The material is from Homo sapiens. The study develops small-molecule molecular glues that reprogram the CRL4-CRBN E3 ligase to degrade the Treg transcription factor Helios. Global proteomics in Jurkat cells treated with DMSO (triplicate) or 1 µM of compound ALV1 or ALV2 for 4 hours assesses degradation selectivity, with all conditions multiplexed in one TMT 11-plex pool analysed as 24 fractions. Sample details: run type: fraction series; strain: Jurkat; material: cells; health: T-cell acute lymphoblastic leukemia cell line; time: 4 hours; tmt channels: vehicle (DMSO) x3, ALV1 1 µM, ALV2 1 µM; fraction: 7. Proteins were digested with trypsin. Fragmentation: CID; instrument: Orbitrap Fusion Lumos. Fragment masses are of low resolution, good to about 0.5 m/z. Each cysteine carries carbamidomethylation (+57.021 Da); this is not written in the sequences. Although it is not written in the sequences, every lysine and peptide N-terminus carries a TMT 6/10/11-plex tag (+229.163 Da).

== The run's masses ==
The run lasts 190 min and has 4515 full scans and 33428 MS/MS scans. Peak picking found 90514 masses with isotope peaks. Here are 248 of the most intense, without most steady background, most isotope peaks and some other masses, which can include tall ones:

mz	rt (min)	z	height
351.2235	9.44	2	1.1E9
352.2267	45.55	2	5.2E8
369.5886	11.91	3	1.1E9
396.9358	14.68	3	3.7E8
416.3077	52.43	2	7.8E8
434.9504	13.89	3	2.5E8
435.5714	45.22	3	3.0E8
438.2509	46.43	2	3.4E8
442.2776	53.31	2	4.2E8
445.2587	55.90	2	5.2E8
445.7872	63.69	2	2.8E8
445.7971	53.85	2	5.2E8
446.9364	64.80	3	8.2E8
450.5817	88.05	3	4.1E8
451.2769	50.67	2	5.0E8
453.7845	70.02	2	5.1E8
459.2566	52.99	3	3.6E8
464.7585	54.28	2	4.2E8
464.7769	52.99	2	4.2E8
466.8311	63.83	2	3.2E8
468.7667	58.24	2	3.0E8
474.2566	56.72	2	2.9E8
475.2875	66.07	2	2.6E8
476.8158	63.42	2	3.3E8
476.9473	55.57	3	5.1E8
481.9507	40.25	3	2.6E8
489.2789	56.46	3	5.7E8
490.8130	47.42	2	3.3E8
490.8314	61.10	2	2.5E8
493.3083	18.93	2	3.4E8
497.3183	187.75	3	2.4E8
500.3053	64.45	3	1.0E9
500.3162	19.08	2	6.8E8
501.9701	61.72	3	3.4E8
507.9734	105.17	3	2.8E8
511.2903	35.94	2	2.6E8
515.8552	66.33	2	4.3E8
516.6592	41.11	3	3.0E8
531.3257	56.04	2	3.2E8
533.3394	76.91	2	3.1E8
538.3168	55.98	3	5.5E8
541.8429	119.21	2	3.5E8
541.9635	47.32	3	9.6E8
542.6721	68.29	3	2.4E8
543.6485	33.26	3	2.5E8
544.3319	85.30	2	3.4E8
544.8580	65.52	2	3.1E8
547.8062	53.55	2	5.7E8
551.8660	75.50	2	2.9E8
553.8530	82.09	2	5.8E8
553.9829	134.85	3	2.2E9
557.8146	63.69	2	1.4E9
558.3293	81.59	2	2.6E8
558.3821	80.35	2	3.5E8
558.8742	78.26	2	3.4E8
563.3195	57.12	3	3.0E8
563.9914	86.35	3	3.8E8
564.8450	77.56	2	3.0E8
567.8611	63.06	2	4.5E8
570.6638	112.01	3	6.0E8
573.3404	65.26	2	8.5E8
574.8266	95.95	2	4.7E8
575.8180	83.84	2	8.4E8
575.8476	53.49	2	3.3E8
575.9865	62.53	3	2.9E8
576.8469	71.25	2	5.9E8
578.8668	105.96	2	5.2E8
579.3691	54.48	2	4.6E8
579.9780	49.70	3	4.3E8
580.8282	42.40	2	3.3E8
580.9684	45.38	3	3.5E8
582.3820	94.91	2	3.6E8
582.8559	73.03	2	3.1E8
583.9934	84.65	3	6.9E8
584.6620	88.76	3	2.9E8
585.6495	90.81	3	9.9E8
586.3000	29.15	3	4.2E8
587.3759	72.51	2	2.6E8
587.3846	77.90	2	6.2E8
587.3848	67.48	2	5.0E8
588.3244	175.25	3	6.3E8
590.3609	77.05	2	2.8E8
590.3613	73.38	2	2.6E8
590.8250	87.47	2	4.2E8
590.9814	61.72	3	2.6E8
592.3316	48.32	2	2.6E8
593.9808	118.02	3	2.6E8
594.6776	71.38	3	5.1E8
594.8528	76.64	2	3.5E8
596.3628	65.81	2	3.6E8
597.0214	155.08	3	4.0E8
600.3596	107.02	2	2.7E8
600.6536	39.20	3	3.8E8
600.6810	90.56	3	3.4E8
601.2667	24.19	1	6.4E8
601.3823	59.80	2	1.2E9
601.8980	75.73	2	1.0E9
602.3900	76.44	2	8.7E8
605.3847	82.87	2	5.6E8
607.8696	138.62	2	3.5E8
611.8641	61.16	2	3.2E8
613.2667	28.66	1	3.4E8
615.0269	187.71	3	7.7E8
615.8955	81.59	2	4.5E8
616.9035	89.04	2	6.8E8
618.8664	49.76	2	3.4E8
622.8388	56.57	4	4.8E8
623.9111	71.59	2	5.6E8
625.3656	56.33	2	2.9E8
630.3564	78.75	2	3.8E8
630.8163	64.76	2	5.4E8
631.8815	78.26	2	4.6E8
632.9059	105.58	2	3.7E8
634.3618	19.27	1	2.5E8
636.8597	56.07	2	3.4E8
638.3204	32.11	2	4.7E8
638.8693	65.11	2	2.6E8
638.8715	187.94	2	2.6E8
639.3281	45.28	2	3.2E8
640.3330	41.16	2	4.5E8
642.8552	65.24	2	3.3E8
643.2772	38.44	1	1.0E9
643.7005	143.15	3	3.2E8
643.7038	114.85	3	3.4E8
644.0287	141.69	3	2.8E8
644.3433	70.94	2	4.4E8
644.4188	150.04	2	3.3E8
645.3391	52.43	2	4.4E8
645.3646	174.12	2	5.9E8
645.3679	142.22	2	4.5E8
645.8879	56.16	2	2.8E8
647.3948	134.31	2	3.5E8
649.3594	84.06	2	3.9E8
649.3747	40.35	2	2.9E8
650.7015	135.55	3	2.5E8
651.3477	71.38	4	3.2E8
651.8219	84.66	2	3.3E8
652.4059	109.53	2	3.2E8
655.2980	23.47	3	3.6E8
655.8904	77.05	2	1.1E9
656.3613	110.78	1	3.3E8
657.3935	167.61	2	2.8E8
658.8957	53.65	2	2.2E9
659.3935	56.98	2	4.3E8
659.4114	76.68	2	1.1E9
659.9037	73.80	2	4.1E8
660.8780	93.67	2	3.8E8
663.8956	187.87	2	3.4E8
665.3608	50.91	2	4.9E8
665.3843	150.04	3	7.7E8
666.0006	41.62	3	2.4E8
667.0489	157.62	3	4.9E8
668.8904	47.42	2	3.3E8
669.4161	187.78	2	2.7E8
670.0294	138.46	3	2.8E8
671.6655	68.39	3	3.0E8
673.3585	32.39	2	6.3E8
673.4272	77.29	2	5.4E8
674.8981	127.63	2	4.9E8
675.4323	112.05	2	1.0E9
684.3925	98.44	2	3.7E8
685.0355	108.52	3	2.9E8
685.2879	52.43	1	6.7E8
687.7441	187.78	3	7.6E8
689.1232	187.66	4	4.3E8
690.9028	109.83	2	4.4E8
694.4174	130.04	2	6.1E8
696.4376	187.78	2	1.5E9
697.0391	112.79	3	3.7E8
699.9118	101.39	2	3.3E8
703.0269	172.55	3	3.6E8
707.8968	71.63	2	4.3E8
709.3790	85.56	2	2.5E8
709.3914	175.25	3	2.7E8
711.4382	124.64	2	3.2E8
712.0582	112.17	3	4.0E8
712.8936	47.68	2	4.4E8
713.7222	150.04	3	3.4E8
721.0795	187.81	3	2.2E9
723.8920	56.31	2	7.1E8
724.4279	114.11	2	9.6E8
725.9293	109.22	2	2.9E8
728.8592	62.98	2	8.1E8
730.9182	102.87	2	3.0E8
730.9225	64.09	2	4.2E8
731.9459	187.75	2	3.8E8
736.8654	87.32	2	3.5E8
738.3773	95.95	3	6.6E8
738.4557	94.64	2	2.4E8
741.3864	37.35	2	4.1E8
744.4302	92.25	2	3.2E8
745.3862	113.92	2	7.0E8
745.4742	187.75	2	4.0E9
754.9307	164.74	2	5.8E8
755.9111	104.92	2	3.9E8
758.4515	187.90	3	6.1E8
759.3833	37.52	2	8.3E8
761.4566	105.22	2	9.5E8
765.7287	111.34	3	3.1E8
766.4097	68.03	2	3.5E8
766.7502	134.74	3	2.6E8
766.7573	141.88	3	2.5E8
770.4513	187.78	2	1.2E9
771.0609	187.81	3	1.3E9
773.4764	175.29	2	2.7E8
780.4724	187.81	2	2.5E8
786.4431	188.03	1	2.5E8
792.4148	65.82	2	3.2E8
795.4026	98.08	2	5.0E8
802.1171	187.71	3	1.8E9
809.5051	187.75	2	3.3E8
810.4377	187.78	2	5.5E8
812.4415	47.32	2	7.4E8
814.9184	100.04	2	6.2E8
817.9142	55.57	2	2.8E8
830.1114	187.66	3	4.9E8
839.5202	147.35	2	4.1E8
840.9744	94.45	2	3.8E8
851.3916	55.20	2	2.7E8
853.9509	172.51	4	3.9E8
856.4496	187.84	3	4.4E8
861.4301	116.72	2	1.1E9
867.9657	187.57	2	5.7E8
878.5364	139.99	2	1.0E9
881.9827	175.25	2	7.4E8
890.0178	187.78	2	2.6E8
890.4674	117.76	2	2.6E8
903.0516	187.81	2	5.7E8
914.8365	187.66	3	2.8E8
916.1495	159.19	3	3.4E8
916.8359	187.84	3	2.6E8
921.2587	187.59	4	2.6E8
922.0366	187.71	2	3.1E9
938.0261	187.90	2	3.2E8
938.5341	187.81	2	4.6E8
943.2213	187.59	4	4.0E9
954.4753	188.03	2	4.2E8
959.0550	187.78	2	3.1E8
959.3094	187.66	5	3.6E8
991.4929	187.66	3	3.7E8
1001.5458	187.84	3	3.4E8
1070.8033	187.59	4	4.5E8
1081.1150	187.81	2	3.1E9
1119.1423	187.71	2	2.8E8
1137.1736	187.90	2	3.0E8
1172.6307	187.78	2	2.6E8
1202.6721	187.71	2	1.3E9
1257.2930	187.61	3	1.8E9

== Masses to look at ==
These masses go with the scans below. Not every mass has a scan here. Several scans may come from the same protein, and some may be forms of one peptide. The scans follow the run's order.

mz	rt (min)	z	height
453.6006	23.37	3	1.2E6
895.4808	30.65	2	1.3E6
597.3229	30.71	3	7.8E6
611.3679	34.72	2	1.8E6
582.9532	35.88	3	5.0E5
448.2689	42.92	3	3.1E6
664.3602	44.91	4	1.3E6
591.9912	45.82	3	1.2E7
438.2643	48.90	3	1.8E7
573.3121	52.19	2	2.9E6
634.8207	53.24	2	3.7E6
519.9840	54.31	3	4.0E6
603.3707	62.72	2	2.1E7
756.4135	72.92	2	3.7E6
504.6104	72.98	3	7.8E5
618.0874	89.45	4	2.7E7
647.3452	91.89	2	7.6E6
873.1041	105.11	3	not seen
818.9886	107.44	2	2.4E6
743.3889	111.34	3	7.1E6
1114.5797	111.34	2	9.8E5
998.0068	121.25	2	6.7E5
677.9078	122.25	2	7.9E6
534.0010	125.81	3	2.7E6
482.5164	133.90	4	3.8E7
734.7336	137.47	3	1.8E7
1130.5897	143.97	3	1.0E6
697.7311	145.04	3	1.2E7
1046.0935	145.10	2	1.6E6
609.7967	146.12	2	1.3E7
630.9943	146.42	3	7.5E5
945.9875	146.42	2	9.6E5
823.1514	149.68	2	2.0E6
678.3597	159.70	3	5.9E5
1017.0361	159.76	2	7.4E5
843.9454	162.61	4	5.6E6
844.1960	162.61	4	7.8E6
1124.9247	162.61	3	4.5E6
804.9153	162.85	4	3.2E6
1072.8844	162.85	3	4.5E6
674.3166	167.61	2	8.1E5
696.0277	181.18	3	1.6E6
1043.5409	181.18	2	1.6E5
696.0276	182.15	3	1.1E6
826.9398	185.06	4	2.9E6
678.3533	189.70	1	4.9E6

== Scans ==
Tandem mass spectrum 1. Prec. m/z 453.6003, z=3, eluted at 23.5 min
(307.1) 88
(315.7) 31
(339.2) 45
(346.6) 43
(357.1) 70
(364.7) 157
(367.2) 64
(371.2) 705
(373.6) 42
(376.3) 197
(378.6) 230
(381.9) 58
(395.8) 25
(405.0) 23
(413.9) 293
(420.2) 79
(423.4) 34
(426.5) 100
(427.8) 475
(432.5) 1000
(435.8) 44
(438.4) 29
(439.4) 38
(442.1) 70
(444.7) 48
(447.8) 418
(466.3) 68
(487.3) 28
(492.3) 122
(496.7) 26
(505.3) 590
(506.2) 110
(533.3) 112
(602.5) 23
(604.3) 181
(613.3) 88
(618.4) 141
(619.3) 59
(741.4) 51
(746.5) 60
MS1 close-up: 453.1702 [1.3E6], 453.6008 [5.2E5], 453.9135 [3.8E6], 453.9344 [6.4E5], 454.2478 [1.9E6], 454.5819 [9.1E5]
Identified fragments: 376.3 y1 | 505.3 y2 | 618.4 y3 | 746.5 y4 | 496.7 y6²⁺ | 367.2 b1 | 466.3 b2 | 613.3 b3 | 307.1 b3²⁺ | 741.4 b4 | 371.2 b4²⁺ | 427.8 b5²⁺ | 492.3 b6²⁺ | 487.3 y2-H2O | 364.7 y4-H2O²⁺ | 339.2 a1 | 506.2 y2 iso1 | 619.3 y3 iso1
Putative IDs:
1) HVM[Oxidation]QLEK (firm, 99%)
Source protein: AT-rich interactive domain-containing protein 2 (ARID2, Q68CP9)

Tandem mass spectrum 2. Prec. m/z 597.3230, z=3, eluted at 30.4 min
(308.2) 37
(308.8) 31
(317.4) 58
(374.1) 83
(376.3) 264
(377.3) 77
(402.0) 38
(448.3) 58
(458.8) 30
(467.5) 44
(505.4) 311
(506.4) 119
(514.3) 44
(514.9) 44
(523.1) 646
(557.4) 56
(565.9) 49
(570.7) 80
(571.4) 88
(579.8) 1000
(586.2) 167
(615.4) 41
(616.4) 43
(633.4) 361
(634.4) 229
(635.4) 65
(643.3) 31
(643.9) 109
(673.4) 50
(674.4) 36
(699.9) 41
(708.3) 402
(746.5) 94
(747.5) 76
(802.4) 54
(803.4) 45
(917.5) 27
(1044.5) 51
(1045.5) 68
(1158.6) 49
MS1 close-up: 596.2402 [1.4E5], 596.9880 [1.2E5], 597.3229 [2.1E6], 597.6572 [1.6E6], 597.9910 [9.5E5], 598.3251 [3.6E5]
Identified fragments: 376.3 y1 | 505.4 y2 | 633.4 y3 | 746.5 y4 | 374.1 y4²⁺ | 448.3 b2 | 673.4 b4 | 802.4 b5 | 402.0 b5²⁺ | 458.8 b6²⁺ | 1044.5 b7 | 523.1 b7²⁺ | 579.8 b8²⁺ | 643.3 b9²⁺ | 708.3 b10²⁺ | 615.4 y3-H2O | 616.4 y3-NH3 | 506.4 y2 iso1
Putative IDs:
1) M[Oxidation]APQENQLQEK (firm, 99%)
Source protein: DNA repair protein XRCC4 (XRCC4, Q13426)

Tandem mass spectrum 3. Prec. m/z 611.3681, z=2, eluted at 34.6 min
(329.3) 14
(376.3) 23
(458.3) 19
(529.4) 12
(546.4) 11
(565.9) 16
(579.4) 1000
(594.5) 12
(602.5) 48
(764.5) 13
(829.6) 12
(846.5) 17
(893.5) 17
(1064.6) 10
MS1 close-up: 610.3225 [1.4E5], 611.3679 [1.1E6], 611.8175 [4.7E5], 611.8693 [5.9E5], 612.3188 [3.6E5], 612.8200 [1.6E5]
Identified fragments: 376.3 y1 | 546.4 y3 | 329.3 b1 | 846.5 b6 | 602.5 parent-H2O²⁺
Putative IDs:
1) VEAM[Oxidation]AVK (good, 90%)
Source protein: Arf-GAP with coiled-coil, ANK repeat and PH domain-containing protein 1 (ACAP1, Q15027)

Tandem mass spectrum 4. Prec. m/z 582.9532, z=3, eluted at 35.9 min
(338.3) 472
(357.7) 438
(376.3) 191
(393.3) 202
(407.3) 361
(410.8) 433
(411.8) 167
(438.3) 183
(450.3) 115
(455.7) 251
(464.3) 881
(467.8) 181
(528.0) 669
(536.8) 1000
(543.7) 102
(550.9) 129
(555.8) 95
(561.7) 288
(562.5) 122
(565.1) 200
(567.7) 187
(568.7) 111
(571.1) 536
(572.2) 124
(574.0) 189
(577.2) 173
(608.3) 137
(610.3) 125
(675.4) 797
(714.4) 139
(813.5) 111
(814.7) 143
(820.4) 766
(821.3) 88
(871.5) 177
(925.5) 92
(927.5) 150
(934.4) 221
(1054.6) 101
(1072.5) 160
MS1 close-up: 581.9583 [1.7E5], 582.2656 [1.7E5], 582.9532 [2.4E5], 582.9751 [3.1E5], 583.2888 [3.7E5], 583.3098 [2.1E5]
Identified fragments: 608.3 y5 | 820.4 y7 | 410.8 y7²⁺ | 934.4 y8 | 467.8 y8²⁺ | 438.3 b2 | 714.4 b4 | 357.7 b4²⁺ | 813.5 b5 | 407.3 b5²⁺ | 927.5 b6 | 464.3 b6²⁺ | 577.2 parent-H2O³⁺ | 821.3 y7 iso1
Putative IDs:
1) AHFEVNPDCSVSR (good, 85%)
Source protein: AT-rich interactive domain-containing protein 2 (ARID2, Q68CP9)

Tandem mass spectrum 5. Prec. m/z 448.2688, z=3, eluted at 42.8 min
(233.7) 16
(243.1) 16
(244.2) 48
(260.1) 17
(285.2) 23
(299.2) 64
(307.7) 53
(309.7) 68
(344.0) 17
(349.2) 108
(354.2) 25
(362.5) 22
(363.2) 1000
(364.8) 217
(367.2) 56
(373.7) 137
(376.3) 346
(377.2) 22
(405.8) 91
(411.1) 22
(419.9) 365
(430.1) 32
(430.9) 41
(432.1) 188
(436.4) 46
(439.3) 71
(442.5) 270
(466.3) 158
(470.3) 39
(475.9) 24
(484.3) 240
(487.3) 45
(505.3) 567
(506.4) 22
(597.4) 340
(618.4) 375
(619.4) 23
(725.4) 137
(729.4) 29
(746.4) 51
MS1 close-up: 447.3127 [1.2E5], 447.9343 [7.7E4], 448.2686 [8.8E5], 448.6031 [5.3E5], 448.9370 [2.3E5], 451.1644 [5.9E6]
Compared with scan 1, the neutral mass is about 15.99 Da lighter. Recurring here: that scan's b1, b2, y1, y2, y3 and y4. Shifted by that mass, divided by the ion's charge: that scan's b3 to 597.4, b3²⁺ to 299.2, b4 to 725.4, b4²⁺ to 363.2, b5²⁺ to 419.9.
Identified fragments: 376.3 y1 | 505.3 y2 | 618.4 y3 | 309.7 y3²⁺ | 746.4 y4 | 373.7 y4²⁺ | 439.3 y5²⁺ | 367.2 b1 | 466.3 b2 | 597.4 b3 | 299.2 b3²⁺ | 725.4 b4 | 363.2 b4²⁺ | 419.9 b5²⁺ | 484.3 b6²⁺ | 487.3 y2-H2O | 729.4 y4-NH3 | 364.8 y4-H2O²⁺ | 442.5 parent-H2O³⁺ | 377.2 y1 iso1 | 506.4 y2 iso1 | 619.4 y3 iso1
Putative IDs:
1) HVMQLEK (firm, 99%)
Source protein: AT-rich interactive domain-containing protein 2 (ARID2, Q68CP9)

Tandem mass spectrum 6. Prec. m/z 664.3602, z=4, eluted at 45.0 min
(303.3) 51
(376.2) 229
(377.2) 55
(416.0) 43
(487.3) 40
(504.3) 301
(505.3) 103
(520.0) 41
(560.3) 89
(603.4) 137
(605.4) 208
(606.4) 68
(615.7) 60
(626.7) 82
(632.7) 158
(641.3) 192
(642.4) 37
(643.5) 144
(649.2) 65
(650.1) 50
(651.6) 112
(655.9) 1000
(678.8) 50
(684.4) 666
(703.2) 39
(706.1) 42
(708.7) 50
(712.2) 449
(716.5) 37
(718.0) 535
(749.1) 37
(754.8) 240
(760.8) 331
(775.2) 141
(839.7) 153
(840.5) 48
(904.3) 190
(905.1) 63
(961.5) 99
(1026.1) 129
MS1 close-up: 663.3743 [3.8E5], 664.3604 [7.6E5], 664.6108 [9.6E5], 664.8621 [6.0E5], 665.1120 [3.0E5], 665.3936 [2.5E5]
Identified fragments: 376.2 y1 | 504.3 y2 | 605.4 y3 | 303.3 y3²⁺ | 520.0 b7²⁺ | 632.7 b9²⁺ | 775.2 b12²⁺ | 839.7 b13²⁺ | 560.3 b13³⁺ | 904.3 b14²⁺ | 603.4 b14³⁺ | 641.3 b15³⁺ | 684.4 b16³⁺ | 718.0 b17³⁺ | 487.3 y2-NH3 | 716.5 y4-H2O | 760.8 y11²⁺ or b18³⁺ | 377.2 y1 iso1 | 505.3 y2 iso1 | 606.4 y3 iso1
Putative IDs:
1) SEHLSVRPQTALEENETQK (firm, 99%)
Source protein: Small ribosomal subunit protein mS23 (MRPS23, Q9Y3D9)

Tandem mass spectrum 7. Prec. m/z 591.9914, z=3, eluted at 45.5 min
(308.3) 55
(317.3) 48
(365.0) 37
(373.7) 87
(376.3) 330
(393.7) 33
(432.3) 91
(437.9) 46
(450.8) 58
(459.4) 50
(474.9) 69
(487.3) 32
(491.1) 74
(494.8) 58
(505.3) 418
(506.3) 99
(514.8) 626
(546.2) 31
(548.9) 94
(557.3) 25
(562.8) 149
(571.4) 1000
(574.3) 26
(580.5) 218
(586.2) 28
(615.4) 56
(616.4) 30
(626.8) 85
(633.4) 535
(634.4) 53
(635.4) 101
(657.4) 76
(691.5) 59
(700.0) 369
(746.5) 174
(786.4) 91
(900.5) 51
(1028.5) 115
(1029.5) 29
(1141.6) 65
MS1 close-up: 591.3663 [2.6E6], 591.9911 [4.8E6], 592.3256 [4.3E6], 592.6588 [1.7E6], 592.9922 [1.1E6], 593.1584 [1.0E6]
Compared with scan 2, this peptide measures about 15.99 Da lighter. Shared peaks include that scan's y1, y2, y3, y4 and y4²⁺. Shifted by that mass, divided by the ion's charge: that scan's b2 to 432.3, b4 to 657.4, b5 to 786.4, b5²⁺ to 393.7, b6²⁺ to 450.8.
Identified fragments: 376.3 y1 | 505.3 y2 | 633.4 y3 | 317.3 y3²⁺ | 746.5 y4 | 373.7 y4²⁺ | 437.9 y5²⁺ | 494.8 y6²⁺ | 432.3 b2 | 657.4 b4 | 786.4 b5 | 393.7 b5²⁺ | 900.5 b6 | 450.8 b6²⁺ | 1028.5 b7 | 514.8 b7²⁺ | 1141.6 b8 | 571.4 b8²⁺ | 635.4 b9²⁺ | 700.0 b10²⁺ | 487.3 y2-H2O | 615.4 y3-H2O | 562.8 b8-H2O²⁺ or b8-NH3²⁺ | 586.2 parent-H2O³⁺ | 506.3 y2 iso1 | 634.4 y3 iso1 | 1029.5 b7 iso1
Putative IDs:
1) MAPQENQLQEK (firm, 99%)
Source protein: DNA repair protein XRCC4 (XRCC4, Q13426)

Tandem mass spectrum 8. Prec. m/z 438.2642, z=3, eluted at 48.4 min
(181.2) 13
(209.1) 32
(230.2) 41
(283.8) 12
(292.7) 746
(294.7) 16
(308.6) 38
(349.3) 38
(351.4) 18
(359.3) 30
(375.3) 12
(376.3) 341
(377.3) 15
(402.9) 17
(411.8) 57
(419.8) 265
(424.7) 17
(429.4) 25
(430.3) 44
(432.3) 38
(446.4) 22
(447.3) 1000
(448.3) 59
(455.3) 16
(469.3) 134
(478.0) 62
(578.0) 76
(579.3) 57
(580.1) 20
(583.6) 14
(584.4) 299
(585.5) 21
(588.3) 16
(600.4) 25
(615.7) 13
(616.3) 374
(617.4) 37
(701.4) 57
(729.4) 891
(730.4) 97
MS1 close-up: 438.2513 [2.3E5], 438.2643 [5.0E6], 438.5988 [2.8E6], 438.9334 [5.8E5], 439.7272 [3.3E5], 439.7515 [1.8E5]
Identified fragments: 376.3 y1 | 447.3 y2 | 584.4 y3 | 292.7 y3²⁺ | 349.3 y4²⁺ | 478.0 y6²⁺ | 616.3 b3 | 729.4 b4 | 469.3 b6²⁺ | 377.3 y1 iso1 | 448.3 y2 iso1 | 585.5 y3 iso1 | 617.4 b3 iso1 | 730.4 b4 iso1
Putative IDs:
1) EAWIHAK (firm, 99%)
Source protein: Arf-GAP with coiled-coil, ANK repeat and PH domain-containing protein 1 (ACAP1, Q15027)

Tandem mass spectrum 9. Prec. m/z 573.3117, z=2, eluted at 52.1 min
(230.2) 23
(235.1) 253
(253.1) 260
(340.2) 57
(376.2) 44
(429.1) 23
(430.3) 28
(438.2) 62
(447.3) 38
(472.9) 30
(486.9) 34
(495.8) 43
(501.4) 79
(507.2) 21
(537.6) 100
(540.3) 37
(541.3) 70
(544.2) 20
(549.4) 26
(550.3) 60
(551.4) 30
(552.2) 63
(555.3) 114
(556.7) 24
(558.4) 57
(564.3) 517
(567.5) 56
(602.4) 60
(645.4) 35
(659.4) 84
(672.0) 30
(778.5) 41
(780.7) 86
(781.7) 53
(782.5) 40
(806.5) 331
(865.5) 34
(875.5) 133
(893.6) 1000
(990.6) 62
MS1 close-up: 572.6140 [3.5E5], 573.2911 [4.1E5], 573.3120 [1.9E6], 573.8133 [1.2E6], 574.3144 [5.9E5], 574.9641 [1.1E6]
Identified fragments: 253.1 y2 | 340.2 y3 | 544.2 y5 | 645.4 y6 | 430.3 b2 | 501.4 b3 | 602.4 b4 | 659.4 b5 | 806.5 b6 | 893.6 b7 | 990.6 b8 | 235.1 y2-H2O | 875.5 b7-H2O | 778.5 a6 | 865.5 a7 | 564.3 parent-H2O²⁺
Putative IDs:
1) SLATGFSPH (firm, 99%)
Source protein: WD repeat and FYVE domain-containing protein 1 (WDFY1, Q8IWB7)

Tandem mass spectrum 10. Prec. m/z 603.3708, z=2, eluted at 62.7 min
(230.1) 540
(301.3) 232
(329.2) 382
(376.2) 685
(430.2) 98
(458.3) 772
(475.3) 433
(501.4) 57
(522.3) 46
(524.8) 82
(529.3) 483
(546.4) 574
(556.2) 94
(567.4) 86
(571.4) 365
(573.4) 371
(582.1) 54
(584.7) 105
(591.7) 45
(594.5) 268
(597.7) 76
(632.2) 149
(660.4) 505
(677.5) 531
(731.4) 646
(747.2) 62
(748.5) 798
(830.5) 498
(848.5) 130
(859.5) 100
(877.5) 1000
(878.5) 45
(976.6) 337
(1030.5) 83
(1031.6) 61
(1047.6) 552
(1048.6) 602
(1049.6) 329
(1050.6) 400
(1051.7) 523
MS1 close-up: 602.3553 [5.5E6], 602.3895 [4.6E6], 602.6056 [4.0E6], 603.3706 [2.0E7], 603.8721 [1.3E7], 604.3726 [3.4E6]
Compared with scan 3, this peptide measures about 15.99 Da lighter. The peaks in common include scan 3's b1, y1 and y3. Shifted by that mass: scan 3's b6 to 830.5.
Identified fragments: 376.2 y1 | 475.3 y2 | 546.4 y3 | 677.5 y4 | 748.5 y5 | 877.5 y6 | 329.2 b1 | 458.3 b2 | 529.3 b3 | 660.4 b4 | 731.4 b5 | 830.5 b6 | 859.5 y6-H2O | 301.3 a1 | 430.2 a2 | 501.4 a3 | 594.5 parent-H2O²⁺ | 878.5 y6 iso1
Putative IDs:
1) VEAMAVK (firm, 99%)
Source protein: Arf-GAP with coiled-coil, ANK repeat and PH domain-containing protein 1 (ACAP1, Q15027)

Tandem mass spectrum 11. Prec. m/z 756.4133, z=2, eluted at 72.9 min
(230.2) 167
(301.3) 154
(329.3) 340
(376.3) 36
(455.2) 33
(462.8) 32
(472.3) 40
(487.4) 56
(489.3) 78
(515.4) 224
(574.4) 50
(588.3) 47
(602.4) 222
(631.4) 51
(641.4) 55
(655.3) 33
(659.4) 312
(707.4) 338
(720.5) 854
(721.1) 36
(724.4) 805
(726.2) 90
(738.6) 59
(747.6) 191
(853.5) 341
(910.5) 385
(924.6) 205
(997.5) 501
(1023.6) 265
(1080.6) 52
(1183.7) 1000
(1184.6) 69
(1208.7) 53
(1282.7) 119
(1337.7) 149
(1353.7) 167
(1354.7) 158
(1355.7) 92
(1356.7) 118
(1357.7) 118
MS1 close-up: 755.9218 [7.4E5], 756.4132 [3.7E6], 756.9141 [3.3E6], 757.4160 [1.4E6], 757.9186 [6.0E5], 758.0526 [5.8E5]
Identified fragments: 489.3 y4 | 588.3 y5 | 853.5 y8 | 910.5 y9 | 997.5 y10 | 1183.7 y11 | 329.3 b1 | 515.4 b2 | 602.4 b3 | 924.6 b7 | 1023.6 b8 | 1080.6 b9 | 1208.7 b10 | 1337.7 b11 | 472.3 y4-NH3 | 301.3 a1 | 487.4 a2 | 574.4 a3 | 631.4 a4 | 659.4 b4 or y6 | 747.6 parent-H2O²⁺ | 1184.6 y11 iso1
Putative IDs:
1) VWSGPPAVGQER (firm, 99%)
Source protein: Rabenosyn-5 (RBSN, Q9H1K0)

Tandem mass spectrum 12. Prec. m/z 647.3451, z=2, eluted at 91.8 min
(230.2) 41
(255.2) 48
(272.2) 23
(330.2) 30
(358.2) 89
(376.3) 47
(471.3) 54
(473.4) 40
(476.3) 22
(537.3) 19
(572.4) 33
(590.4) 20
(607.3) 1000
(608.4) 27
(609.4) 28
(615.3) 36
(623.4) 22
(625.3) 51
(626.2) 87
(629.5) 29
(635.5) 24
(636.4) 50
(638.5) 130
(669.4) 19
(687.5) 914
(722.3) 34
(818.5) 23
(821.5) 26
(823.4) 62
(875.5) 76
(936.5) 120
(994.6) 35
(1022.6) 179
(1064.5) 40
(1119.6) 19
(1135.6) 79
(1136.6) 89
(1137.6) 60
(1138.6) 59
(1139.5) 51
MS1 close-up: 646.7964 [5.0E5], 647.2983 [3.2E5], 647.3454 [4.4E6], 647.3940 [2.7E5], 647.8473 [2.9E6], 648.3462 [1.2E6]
Identified fragments: 272.2 y2 | 476.3 y4 | 607.3 y5 | 722.3 y6 | 823.4 y7 | 936.5 y8 | 358.2 b1 | 471.3 b2 | 572.4 b3 | 687.5 b4 | 818.5 b5 | 875.5 b6 | 1022.6 b7 | 1119.6 b8 | 255.2 y2-NH3 | 590.4 y5-NH3 | 669.4 b4-H2O | 330.2 a1 | 994.6 a7 | 638.5 parent-H2O²⁺ | 608.4 y5 iso1
Putative IDs:
1) QLTDMGFPR (firm, 99%)
Source protein: Trinucleotide repeat-containing gene 6C protein (TNRC6C, Q9HCJ0)

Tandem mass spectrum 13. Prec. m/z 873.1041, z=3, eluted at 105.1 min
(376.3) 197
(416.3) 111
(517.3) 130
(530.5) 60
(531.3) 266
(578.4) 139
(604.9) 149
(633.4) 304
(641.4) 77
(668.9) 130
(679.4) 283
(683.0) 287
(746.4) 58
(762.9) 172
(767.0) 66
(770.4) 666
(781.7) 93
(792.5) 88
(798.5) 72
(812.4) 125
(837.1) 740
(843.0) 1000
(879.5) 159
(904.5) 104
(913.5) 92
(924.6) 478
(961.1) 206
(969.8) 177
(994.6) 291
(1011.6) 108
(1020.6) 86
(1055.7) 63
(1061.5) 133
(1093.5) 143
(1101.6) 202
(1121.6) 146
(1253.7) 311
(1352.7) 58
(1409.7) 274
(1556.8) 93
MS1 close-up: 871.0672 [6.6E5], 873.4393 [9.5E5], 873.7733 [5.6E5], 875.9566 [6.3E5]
Identified fragments: nothing assigned
Putative IDs: unknown

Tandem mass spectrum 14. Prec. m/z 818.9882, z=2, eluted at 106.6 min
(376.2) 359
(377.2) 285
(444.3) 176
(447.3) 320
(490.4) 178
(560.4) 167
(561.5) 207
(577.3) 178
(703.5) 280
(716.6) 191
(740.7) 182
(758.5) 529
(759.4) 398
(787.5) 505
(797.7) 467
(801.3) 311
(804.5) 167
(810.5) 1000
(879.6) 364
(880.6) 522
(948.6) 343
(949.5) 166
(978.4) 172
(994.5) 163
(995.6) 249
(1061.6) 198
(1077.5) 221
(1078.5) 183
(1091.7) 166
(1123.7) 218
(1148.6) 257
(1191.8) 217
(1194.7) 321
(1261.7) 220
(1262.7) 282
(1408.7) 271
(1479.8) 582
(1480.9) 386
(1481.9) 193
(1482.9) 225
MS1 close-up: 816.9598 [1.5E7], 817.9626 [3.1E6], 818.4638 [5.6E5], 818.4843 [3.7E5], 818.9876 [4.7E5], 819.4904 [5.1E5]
Identified fragments: 447.3 y2 | 560.4 y3 | 716.6 y5 | 879.6 y6 | 994.5 y7 | 444.3 b2 | 758.5 b5 | 978.4 b7 | 1077.5 b8 | 1078.5 b8 iso1
Putative IDs:
1) TIAQDYGVLKA (firm, 99%)
Source protein: Peroxiredoxin-1 (PRDX1, Q06830)

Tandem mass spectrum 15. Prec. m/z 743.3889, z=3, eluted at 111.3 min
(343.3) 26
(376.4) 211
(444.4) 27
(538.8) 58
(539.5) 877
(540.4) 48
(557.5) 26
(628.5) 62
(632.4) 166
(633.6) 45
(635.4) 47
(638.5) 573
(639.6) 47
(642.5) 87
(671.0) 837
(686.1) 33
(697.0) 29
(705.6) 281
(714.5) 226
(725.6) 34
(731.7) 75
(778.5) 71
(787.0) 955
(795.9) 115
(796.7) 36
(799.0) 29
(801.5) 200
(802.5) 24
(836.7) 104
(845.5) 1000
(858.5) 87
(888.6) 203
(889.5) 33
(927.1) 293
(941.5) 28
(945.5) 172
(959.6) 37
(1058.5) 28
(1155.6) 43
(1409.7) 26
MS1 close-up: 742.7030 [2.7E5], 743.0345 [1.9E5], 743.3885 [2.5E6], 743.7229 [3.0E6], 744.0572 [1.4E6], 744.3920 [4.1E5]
Identified fragments: 376.4 y1 | 539.5 y2 | 638.5 y3 | 801.5 y4 | 888.6 y5 | 959.6 y6 | 642.5 y9²⁺ | 686.1 y10²⁺ | 799.0 y12²⁺ | 632.4 b4 | 858.5 b6 | 945.5 b7 | 1155.6 b9 | 635.4 b10²⁺ | 671.0 b11²⁺ | 714.5 b12²⁺ | 795.9 b13²⁺ | 845.5 b14²⁺ | 927.1 b15²⁺ | 941.5 y6-H2O | 1409.7 b12-H2O | 705.6 b12-H2O²⁺ | 787.0 b13-H2O²⁺ | 836.7 b14-H2O²⁺ | 540.4 y2 iso1 | 639.6 y3 iso1 | 802.5 y4 iso1 | 889.5 y5 iso1
Putative IDs:
1) ADSEPESPLNASYVYK (firm, 99%)
Source protein: Probable ATP-dependent RNA helicase DDX59 (DDX59, Q5T1V6)

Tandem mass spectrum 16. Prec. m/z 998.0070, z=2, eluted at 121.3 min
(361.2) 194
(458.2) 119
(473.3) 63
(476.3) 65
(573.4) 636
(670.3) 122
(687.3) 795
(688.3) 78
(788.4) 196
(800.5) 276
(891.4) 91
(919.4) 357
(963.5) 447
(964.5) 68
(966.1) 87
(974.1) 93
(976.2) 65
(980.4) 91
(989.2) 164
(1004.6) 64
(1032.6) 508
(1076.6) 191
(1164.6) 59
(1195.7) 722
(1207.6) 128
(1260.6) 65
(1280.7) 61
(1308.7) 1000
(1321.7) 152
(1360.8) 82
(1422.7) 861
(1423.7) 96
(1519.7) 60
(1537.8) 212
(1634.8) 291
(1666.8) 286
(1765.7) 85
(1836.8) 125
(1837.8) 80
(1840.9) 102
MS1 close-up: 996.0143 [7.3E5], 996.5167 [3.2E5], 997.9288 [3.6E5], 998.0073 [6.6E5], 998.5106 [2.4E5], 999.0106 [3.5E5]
Identified fragments: 361.2 y3 | 476.3 y4 | 687.3 y6 | 800.5 y7 | 963.5 y8 | 1076.6 y9 | 1207.6 y10 | 1321.7 y11 | 1422.7 y12 | 1537.8 y13 | 1666.8 y14 | 573.4 b3 | 788.4 b5 | 919.4 b6 | 1032.6 b7 | 1195.7 b8 | 1308.7 b9 | 1634.8 b12 | 670.3 y6-NH3 | 473.3 y8-H2O²⁺ | 891.4 a6 | 1004.6 a7 | 1280.7 a9 | 458.2 b2 or y4-H2O | 989.2 parent-H2O²⁺ | 688.3 y6 iso1 | 964.5 y8 iso1 | 1423.7 y12 iso1
Putative IDs:
1) VEDTNMIYIPNDSVR (firm, 99%)
Source protein: Polyphosphoinositide phosphatase (FIG4, Q92562)

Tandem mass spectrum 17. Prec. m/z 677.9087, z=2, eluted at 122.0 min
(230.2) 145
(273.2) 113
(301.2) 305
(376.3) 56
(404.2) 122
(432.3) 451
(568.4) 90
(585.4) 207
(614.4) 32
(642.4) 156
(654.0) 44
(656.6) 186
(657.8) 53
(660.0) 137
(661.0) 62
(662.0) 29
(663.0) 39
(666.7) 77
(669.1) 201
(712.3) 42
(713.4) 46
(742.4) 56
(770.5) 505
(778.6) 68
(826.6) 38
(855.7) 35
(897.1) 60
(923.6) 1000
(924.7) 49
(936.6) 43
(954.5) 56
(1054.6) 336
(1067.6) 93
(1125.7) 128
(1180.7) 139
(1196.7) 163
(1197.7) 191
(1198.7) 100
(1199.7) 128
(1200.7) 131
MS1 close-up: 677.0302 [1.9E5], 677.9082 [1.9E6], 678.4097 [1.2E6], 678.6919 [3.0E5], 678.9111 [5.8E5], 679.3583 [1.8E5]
Identified fragments: 585.4 y5 | 713.4 y6 | 826.6 y7 | 923.6 y8 | 1054.6 y9 | 301.2 b1 | 432.3 b2 | 642.4 b4 | 770.5 b5 | 954.5 b7 | 1067.6 b8 | 1180.7 b9 | 568.4 y5-NH3 | 936.6 b7-H2O | 273.2 a1 | 404.2 a2 | 614.4 a4 | 742.4 a5 | 669.1 parent-H2O²⁺ | 924.7 y8 iso1
Putative IDs:
1) AMPLQPSILR (firm, 99%)
Source protein: DNA polymerase delta subunit 2 (POLD2, P49005)

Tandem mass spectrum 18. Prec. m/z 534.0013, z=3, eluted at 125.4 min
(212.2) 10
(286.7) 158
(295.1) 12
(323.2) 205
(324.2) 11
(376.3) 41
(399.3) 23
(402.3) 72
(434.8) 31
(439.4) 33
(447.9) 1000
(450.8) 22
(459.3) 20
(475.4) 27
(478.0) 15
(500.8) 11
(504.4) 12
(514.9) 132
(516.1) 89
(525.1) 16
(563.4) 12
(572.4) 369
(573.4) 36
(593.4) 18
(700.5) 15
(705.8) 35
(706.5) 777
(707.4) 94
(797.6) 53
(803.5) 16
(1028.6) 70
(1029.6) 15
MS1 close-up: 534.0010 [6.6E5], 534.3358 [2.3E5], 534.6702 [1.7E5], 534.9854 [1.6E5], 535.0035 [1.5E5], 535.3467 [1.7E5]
Identified fragments: 376.3 y1 | 475.4 y2 | 572.4 y3 | 286.7 y3²⁺ | 700.5 y4 | 797.6 y5 | 399.3 y5²⁺ | 447.9 y6²⁺ | 593.4 b3 | 706.5 b4 | 803.5 b5 | 402.3 b5²⁺ | 450.8 b6²⁺ | 1028.6 b7 | 514.9 b7²⁺ | 573.4 y3 iso1 | 707.4 b4 iso1 | 1029.6 b7 iso1
Putative IDs:
1) SYLLPPQPVK (firm, 99%)
Source protein: Calcipressin-3 (RCAN3, Q9UKA8)

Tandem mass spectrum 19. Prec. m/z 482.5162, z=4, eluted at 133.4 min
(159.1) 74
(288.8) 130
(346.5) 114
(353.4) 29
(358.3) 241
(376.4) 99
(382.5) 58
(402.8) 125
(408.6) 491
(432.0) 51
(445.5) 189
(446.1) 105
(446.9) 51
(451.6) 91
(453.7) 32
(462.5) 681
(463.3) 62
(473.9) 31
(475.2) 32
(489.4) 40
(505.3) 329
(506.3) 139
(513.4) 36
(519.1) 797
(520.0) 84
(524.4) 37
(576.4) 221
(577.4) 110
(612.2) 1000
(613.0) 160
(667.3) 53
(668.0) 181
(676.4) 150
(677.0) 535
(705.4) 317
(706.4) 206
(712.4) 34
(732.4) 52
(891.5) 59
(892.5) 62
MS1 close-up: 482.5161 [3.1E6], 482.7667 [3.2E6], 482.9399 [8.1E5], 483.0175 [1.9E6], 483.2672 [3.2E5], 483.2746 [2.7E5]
Identified fragments: 376.4 y1 | 513.4 y2 | 382.5 y4²⁺ | 462.5 y5²⁺ | 519.1 y6²⁺ | 346.5 y6³⁺ | 612.2 y7²⁺ | 408.6 y7³⁺ | 676.4 y8²⁺ | 451.6 y8³⁺ | 358.3 b1 | 505.3 b2 | 576.4 b3 | 288.8 b3²⁺ | 705.4 b4 | 891.5 b5 | 446.1 b5²⁺ | 159.1 Imm-W | 506.3 b2 iso1 | 577.4 b3 iso1
Putative IDs:
1) QFAEWICHLHK (firm, 99%)
Source protein: Exosome RNA helicase MTR4 (MTREX, P42285)

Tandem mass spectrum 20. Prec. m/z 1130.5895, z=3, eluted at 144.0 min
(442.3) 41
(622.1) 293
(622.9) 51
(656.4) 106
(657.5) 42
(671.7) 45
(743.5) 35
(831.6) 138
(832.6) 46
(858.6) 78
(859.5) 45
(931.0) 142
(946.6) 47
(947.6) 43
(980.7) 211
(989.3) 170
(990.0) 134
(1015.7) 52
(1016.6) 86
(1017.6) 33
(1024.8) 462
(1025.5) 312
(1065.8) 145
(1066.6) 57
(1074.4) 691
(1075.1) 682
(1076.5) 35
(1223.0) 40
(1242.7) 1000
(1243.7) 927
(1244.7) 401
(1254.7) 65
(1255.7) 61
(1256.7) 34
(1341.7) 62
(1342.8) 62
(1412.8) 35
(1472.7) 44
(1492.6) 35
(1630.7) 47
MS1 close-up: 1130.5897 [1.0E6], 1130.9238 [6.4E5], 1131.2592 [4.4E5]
Identified fragments: 831.6 y6 | 946.6 y7 | 1242.7 y11 | 622.1 y11²⁺ | 1341.7 y12 | 671.7 y12²⁺ | 1412.8 y13 | 442.3 b2 | 656.4 b4 | 743.5 b5 | 858.6 b6 | 1254.7 b10 | 989.3 b17²⁺ | 1024.8 b18²⁺ | 1074.4 b19²⁺ | 1015.7 b18-H2O²⁺ | 657.5 b4 iso1 | 832.6 y6 iso1 | 859.5 b6 iso1 | 1243.7 y11 iso1 | 1255.7 b10 iso1 | 1342.8 y12 iso1
Putative IDs:
1) IVTISDPNNAGCSATM[Oxidation]VAVPAGADPSTVAK via the M+1 peak (fair, 70%)
2) IVTISDPNN[Deamidated]AGCSATM[Oxidation]VAVPAGADPSTVAK (speculative, 10%)
3) IVTISDPN[Deamidated]NAGCSATM[Oxidation]VAVPAGADPSTVAK (speculative, 10%)
The 1 Da shift has two readings: isotope or deamidation.
Source protein: AT-rich interactive domain-containing protein 2 (ARID2, Q68CP9)

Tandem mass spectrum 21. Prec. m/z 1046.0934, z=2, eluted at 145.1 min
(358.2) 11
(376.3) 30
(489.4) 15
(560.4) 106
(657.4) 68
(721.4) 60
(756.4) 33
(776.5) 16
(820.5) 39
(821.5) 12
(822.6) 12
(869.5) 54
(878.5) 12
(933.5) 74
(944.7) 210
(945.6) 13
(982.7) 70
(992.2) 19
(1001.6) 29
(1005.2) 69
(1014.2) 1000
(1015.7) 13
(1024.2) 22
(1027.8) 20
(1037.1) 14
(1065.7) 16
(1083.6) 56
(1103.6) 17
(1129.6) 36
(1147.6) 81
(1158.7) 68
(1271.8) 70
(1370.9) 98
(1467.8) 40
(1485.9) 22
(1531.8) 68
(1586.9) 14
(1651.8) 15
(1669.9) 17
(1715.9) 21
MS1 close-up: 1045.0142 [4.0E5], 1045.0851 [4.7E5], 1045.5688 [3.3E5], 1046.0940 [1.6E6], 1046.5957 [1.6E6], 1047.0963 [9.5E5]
Identified fragments: 376.3 y1 | 489.4 y2 | 560.4 y3 | 776.5 y5 | 944.7 y7 | 1158.7 y9 | 1271.8 y10 | 1370.9 y11 | 1485.9 y12 | 721.4 b4 | 820.5 b5 | 933.5 b6 | 1147.6 b8 | 1531.8 b12 | 1715.9 b14 | 657.4 y4-H2O | 1467.8 y12-H2O | 1129.6 b8-H2O | 821.5 b5 iso1 | 945.6 y7 iso1
Putative IDs:
1) QM[Oxidation]TDVLLTPATDALK (firm, 99%)
Source protein: Nuclear pore complex protein Nup93 (NUP93, Q8N1F7)

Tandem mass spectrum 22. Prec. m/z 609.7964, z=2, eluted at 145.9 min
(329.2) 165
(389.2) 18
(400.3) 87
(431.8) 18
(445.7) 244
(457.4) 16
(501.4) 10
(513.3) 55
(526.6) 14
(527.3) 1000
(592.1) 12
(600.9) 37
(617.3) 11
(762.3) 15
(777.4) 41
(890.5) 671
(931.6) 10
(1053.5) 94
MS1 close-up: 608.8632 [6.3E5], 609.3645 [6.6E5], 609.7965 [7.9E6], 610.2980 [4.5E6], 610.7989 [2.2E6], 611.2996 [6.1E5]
Identified fragments: 329.2 y2 | 457.4 b2 | 617.3 b3 | 777.4 b4 | 1053.5 b6 | 890.5 y6 or b5 | 600.9 parent-H2O²⁺
Putative IDs:
1) VQCCLYF (firm, 99%)
Source protein: Septin-7 (SEPTIN7, Q16181)

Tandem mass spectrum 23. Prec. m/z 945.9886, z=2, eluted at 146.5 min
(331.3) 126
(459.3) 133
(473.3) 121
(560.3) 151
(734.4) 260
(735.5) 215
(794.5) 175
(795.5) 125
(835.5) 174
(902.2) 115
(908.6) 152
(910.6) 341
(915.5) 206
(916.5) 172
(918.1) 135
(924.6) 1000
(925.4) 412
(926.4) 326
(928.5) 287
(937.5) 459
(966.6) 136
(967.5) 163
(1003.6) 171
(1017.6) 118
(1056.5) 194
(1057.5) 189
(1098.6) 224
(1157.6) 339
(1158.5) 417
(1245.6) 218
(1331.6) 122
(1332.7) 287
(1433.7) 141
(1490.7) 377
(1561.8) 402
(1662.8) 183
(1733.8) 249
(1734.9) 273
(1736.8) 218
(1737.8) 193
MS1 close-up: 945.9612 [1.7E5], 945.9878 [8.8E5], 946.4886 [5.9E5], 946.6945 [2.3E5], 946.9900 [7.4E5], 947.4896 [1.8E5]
Identified fragments: 734.4 y6 | 835.5 y7 | 966.6 y8 | 1331.6 y11 | 331.3 b1 | 459.3 b3 | 560.3 b4 | 794.5 b6 | 1056.5 b8 | 1157.6 b9
Putative IDs:
1) TAGTSFMMTPYVVTR (firm, 99%)
Source protein: Mitogen-activated protein kinase 8 (MAPK8, P45983) (or a close relative)

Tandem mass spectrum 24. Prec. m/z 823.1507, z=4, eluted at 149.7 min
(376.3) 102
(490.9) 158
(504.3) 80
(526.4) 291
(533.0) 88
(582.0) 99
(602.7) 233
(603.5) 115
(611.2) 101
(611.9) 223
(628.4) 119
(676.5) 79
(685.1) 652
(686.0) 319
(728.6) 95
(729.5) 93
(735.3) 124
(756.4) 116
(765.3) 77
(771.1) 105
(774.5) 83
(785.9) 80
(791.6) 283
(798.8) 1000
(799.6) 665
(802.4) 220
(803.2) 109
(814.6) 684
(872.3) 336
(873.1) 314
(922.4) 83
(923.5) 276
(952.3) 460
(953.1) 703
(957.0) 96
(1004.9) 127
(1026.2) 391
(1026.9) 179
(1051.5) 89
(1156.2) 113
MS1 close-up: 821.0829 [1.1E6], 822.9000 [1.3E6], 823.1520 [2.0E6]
Identified fragments: 376.3 y1 | 798.8 y14²⁺ | 872.3 y15²⁺ | 952.3 y16²⁺ | 490.9 b6²⁺ | 1051.5 b7 | 676.5 y12-H2O²⁺
Putative IDs:
1) ETYEVEASTFCFPESVDVGGASPHSK via the M+1 peak (tentative, 50%)
Source protein: Cerebral cavernous malformations 2 protein (CCM2, Q9BSQ5), if the peptide is right

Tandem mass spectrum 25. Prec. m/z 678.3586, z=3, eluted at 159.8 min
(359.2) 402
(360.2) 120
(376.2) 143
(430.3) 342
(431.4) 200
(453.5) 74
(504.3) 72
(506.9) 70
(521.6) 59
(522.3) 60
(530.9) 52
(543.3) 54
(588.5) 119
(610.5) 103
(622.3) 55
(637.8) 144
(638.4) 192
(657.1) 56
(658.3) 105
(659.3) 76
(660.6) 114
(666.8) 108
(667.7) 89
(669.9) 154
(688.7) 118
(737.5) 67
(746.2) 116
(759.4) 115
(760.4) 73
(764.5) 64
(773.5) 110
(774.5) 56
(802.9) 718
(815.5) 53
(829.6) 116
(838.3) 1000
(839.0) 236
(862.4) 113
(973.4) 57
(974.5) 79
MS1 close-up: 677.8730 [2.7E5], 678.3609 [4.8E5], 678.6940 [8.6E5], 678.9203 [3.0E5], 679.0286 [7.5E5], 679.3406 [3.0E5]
Identified fragments: 359.2 y3 | 430.3 y4 | 543.3 y5 | 658.3 y6 | 759.4 y7 | 973.4 y9 | 773.5 b5 | 530.9 b8²⁺ | 588.5 b9²⁺ | 637.8 b10²⁺ | 688.7 b11²⁺ | 746.2 b12²⁺ | 838.3 b14²⁺ | 360.2 y3 iso1 | 760.4 y7 iso1 | 774.5 b5 iso1
Putative IDs:
1) DDSIISSLDVTDIAPSR (firm, 99%)
Source protein: DNA repair protein XRCC4 (XRCC4, Q13426)

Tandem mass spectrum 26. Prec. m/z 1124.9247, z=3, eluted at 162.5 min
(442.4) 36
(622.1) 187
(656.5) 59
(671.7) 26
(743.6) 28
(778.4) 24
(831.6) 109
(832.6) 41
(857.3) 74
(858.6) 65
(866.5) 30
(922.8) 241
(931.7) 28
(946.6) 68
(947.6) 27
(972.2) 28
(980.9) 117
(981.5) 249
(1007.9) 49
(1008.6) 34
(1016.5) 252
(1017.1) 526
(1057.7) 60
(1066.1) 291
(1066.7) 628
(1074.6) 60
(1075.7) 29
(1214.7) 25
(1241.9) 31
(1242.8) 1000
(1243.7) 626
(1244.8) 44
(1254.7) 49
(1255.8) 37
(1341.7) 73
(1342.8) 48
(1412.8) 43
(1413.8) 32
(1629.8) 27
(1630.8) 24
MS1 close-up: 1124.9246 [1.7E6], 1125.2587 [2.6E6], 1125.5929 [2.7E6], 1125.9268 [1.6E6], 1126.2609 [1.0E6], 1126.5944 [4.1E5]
Identified fragments: 831.6 y6 | 946.6 y7 | 1074.6 y9 | 1242.8 y11 | 622.1 y11²⁺ | 1341.7 y12 | 1412.8 y13 | 442.4 b2 | 656.5 b4 | 743.6 b5 | 858.6 b6 | 1254.7 b10 | 1629.8 b14 | 931.7 b16²⁺ | 980.9 b17²⁺ | 1016.5 b18²⁺ | 1066.1 b19²⁺ | 922.8 b16-H2O²⁺ | 972.2 b17-H2O²⁺ | 832.6 y6 iso1 | 947.6 y7 iso1 | 1075.7 y9 iso1 | 1243.7 y11 iso1 | 1255.8 b10 iso1 | 1342.8 y12 iso1 | 1413.8 y13 iso1 | 1630.8 b14 iso1
Putative IDs:
1) IVTISDPNNAGCSATMVAVPAGADPSTVAK (good, 90%)
Source protein: AT-rich interactive domain-containing protein 2 (ARID2, Q68CP9)

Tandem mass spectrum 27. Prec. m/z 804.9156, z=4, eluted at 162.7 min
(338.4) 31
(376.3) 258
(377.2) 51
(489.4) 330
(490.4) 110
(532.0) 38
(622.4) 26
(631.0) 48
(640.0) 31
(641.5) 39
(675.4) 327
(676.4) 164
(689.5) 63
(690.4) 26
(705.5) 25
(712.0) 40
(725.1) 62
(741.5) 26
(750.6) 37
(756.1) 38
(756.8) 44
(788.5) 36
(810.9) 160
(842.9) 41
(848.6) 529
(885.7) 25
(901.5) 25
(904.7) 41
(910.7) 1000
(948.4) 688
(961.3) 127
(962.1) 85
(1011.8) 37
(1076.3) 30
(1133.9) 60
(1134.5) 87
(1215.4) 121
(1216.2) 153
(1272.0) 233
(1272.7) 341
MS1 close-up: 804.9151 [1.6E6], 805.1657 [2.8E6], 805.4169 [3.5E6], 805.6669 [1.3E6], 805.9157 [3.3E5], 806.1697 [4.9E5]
Identified fragments: 376.3 y1 | 489.4 y2 | 675.4 y3 | 338.4 y3²⁺ | 788.5 y4 | 705.5 b4 | 689.5 b10²⁺ | 725.1 b11²⁺ | 1011.8 b14²⁺ | 1076.3 b15²⁺ | 1215.4 b17²⁺ | 1272.0 b18²⁺ | 961.3 b13²⁺ or y12-H2O²⁺ | 377.2 y1 iso1 | 490.4 y2 iso1 | 676.4 y3 iso1
Putative IDs:
1) CDVTDNQSEVADKTEDYLWLK (firm, 99%)
Source protein: Nuclear pore complex protein Nup93 (NUP93, Q8N1F7)

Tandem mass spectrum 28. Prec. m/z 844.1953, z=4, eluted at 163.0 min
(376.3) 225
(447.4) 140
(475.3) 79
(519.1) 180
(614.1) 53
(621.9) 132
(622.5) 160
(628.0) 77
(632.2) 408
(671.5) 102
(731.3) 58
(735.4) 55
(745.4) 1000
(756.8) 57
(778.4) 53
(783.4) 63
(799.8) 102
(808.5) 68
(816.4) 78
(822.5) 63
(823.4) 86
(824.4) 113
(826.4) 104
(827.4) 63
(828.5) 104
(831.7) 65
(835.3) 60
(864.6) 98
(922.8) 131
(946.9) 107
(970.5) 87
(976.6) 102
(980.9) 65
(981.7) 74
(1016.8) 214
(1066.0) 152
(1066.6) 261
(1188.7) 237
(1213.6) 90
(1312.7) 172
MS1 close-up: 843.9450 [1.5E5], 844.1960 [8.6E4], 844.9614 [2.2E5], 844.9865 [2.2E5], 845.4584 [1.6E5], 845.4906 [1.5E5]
Identified fragments: 376.3 y1 | 447.4 y2 | 831.7 y6 | 621.9 y11²⁺ | 671.5 y12²⁺ | 756.8 y14²⁺ | 822.5 y15²⁺ | 628.0 b10²⁺ | 980.9 b17²⁺ | 1016.8 b18²⁺ | 1066.0 b19²⁺ | 922.8 b16-H2O²⁺
Putative IDs:
1) IVTISDPNNAGCSATMVAVPAGADPSTVAK via the M+1 peak (good, 90%)
Source protein: AT-rich interactive domain-containing protein 2 (ARID2, Q68CP9)

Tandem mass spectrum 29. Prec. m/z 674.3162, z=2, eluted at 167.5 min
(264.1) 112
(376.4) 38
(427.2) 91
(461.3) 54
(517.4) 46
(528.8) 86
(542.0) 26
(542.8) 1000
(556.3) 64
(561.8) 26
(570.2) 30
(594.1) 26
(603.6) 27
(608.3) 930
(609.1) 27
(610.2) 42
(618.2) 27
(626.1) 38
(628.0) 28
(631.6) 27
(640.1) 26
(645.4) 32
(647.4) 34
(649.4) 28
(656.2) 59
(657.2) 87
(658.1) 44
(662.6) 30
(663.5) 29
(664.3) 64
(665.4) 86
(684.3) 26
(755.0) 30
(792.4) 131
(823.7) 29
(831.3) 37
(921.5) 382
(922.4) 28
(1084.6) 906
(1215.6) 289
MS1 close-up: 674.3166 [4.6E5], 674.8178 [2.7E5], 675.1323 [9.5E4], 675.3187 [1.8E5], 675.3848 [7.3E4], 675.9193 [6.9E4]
Identified fragments: 264.1 y2 | 427.2 y3 | 556.3 y4 | 684.3 y5 | 831.3 y6 | 517.4 b2 | 664.3 b3 | 792.4 b4 | 921.5 b5 | 1084.6 b6 | 1215.6 b7 | 665.4 parent-H2O²⁺ | 922.4 b5 iso1
Putative IDs:
1) TWFQEYMN (firm, 99%)
Source protein: Nuclear pore complex protein Nup93 (NUP93, Q8N1F7)

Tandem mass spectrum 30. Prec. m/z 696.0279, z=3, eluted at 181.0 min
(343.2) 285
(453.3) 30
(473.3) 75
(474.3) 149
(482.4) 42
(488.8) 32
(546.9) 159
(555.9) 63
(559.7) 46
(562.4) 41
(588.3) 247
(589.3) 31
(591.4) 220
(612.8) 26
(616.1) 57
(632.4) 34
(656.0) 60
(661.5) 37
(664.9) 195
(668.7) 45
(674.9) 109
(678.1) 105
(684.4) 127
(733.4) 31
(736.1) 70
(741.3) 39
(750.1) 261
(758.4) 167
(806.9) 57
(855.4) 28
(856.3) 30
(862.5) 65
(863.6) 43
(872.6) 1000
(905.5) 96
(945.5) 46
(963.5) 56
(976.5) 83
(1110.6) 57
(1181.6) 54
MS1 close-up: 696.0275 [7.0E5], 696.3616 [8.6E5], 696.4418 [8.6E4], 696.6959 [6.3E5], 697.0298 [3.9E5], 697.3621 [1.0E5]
Identified fragments: 343.2 y3 | 474.3 y4 | 588.3 y5 | 758.4 y7 | 905.5 y8 | 453.3 y8²⁺ | 976.5 y9 | 488.8 y9²⁺ | 562.4 y10²⁺ | 612.8 y11²⁺ | 632.4 b4 | 733.4 b5 | 862.5 b6 | 963.5 b7 | 1110.6 b8 | 555.9 b8²⁺ | 1181.6 b9 | 591.4 b9²⁺ | 664.9 b10²⁺ | 750.1 b12²⁺ | 806.9 b13²⁺ | 872.6 b14²⁺ | 945.5 b7-H2O | 546.9 b8-H2O²⁺ | 656.0 b10-H2O²⁺ | 684.4 y6-NH3 or b11-H2O²⁺ | 589.3 y5 iso1
Putative IDs:
1) ALFATETFAM[Oxidation]GINMPAR (firm, 99%)
Source protein: Exosome RNA helicase MTR4 (MTREX, P42285)

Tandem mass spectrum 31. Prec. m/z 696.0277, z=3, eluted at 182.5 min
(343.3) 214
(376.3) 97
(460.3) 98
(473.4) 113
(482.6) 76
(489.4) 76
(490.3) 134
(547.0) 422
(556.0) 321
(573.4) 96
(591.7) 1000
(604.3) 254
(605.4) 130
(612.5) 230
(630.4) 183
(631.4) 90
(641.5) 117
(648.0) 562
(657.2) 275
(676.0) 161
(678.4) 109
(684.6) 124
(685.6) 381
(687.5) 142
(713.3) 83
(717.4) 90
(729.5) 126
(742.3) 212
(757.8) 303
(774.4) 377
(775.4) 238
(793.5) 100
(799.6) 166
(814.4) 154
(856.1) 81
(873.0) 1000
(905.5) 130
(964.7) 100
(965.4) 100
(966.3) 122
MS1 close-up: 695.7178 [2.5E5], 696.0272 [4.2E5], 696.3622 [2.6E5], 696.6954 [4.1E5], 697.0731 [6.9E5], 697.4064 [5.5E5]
Same precursor as scan 30, but 2 min later. A modification may sit on another residue here, which would move the fragments between the two sites. Recurring here: that scan's b8²⁺, b9²⁺, y3 and y8.
Identified fragments: 343.3 y3 | 490.3 y4 | 604.3 y5 | 717.4 y6 | 774.4 y7 | 905.5 y8 | 482.6 b7²⁺ | 556.0 b8²⁺ | 591.7 b9²⁺ | 657.2 b10²⁺ | 685.6 b11²⁺ | 742.3 b12²⁺ | 547.0 b8-H2O²⁺ | 648.0 b10-H2O²⁺ | 605.4 y5 iso1 | 775.4 y7 iso1
Putative IDs:
1) ALFATETFAMGINM[Oxidation]PAR (good, 90%)
Source protein: Exosome RNA helicase MTR4 (MTREX, P42285)

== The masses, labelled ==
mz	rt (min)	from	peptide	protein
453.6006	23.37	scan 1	HVM[Oxidation]QLEK	ARID2
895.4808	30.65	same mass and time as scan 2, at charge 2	M[Oxidation]APQENQLQEK	XRCC4
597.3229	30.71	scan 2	M[Oxidation]APQENQLQEK	XRCC4
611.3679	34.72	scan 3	VEAM[Oxidation]AVK	ACAP1
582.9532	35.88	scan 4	AHFEVNPDCSVSR	ARID2
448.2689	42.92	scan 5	HVMQLEK	ARID2
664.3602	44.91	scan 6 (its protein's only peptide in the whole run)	SEHLSVRPQTALEENETQK	MRPS23 (rests on one peptide)
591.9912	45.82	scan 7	MAPQENQLQEK	XRCC4
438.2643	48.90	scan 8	EAWIHAK	ACAP1
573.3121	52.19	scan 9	SLATGFSPH	WDFY1
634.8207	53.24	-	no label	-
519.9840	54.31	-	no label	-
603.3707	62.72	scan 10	VEAMAVK	ACAP1
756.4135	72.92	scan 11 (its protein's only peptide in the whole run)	VWSGPPAVGQER	RBSN (rests on one peptide)
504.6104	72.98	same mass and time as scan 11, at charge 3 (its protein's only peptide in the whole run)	VWSGPPAVGQER	RBSN (rests on one peptide)
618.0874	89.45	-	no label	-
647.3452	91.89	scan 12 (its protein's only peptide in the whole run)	QLTDMGFPR	TNRC6C (rests on one peptide)
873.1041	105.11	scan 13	no label	-
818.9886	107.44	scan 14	TIAQDYGVLKA	PRDX1
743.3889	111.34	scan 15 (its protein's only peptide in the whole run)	ADSEPESPLNASYVYK	DDX59 (rests on one peptide)
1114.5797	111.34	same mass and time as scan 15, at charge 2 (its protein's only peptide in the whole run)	ADSEPESPLNASYVYK	DDX59 (rests on one peptide)
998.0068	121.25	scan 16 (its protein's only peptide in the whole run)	VEDTNMIYIPNDSVR	FIG4 (rests on one peptide)
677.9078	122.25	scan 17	AMPLQPSILR	POLD2
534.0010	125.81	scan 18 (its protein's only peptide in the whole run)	SYLLPPQPVK	RCAN3 (rests on one peptide)
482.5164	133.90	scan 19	QFAEWICHLHK	MTREX
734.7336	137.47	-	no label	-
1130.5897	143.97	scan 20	IVTISDPNNAGCSATM[Oxidation]VAVPAGADPSTVAK via the M+1 peak (uncertain)	ARID2
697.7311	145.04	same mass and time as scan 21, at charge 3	QM[Oxidation]TDVLLTPATDALK	NUP93
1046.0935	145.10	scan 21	QM[Oxidation]TDVLLTPATDALK	NUP93
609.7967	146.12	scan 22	VQCCLYF	SEPTIN7
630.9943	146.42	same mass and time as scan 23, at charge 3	TAGTSFMMTPYVVTR	MAPK8 (or a close relative)
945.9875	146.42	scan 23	TAGTSFMMTPYVVTR	MAPK8 (or a close relative)
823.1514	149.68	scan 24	ETYEVEASTFCFPESVDVGGASPHSK via the M+1 peak (uncertain)	CCM2, if the peptide is right
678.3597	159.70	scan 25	DDSIISSLDVTDIAPSR	XRCC4
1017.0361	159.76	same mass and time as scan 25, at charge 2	DDSIISSLDVTDIAPSR	XRCC4
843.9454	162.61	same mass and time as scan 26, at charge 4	IVTISDPNNAGCSATMVAVPAGADPSTVAK	ARID2
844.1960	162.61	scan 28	IVTISDPNNAGCSATMVAVPAGADPSTVAK via the M+1 peak	ARID2
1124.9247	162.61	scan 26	IVTISDPNNAGCSATMVAVPAGADPSTVAK	ARID2
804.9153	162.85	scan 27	CDVTDNQSEVADKTEDYLWLK	NUP93
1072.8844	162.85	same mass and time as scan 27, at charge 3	CDVTDNQSEVADKTEDYLWLK	NUP93
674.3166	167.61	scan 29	TWFQEYMN	NUP93
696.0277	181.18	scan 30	ALFATETFAM[Oxidation]GINMPAR	MTREX
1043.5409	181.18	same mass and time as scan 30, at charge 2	ALFATETFAM[Oxidation]GINMPAR	MTREX
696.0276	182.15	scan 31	ALFATETFAMGINM[Oxidation]PAR	MTREX
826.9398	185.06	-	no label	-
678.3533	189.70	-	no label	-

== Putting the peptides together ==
- Scans 1, 4, 5, 20, 26 and 28: 3 peptides of AT-rich interactive domain-containing protein 2 (ARID2, Q68CP9). These scans cover residues 189-195, 530-542 and 1538-1567 of its 1835 residues.
- Scans 2, 7 and 25: 2 peptides of DNA repair protein XRCC4 (XRCC4, Q13426). These scans cover residues 254-270 and 286-296 of its 336 residues.
- Scans 3, 8 and 10: 2 peptides of Arf-GAP with coiled-coil, ANK repeat and PH domain-containing protein 1 (ACAP1, Q15027). These scans cover residues 489-495 and 507-513 of its 740 residues.
- Scans 19, 30 and 31: 2 peptides of Exosome RNA helicase MTR4 (MTREX, P42285). These scans cover residues 291-301 and 478-494 of its 1042 residues.
- Scans 21, 27 and 29: 3 peptides of Nuclear pore complex protein Nup93 (NUP93, Q8N1F7). These scans cover residues 229-243, 350-357 and 397-417 of its 819 residues.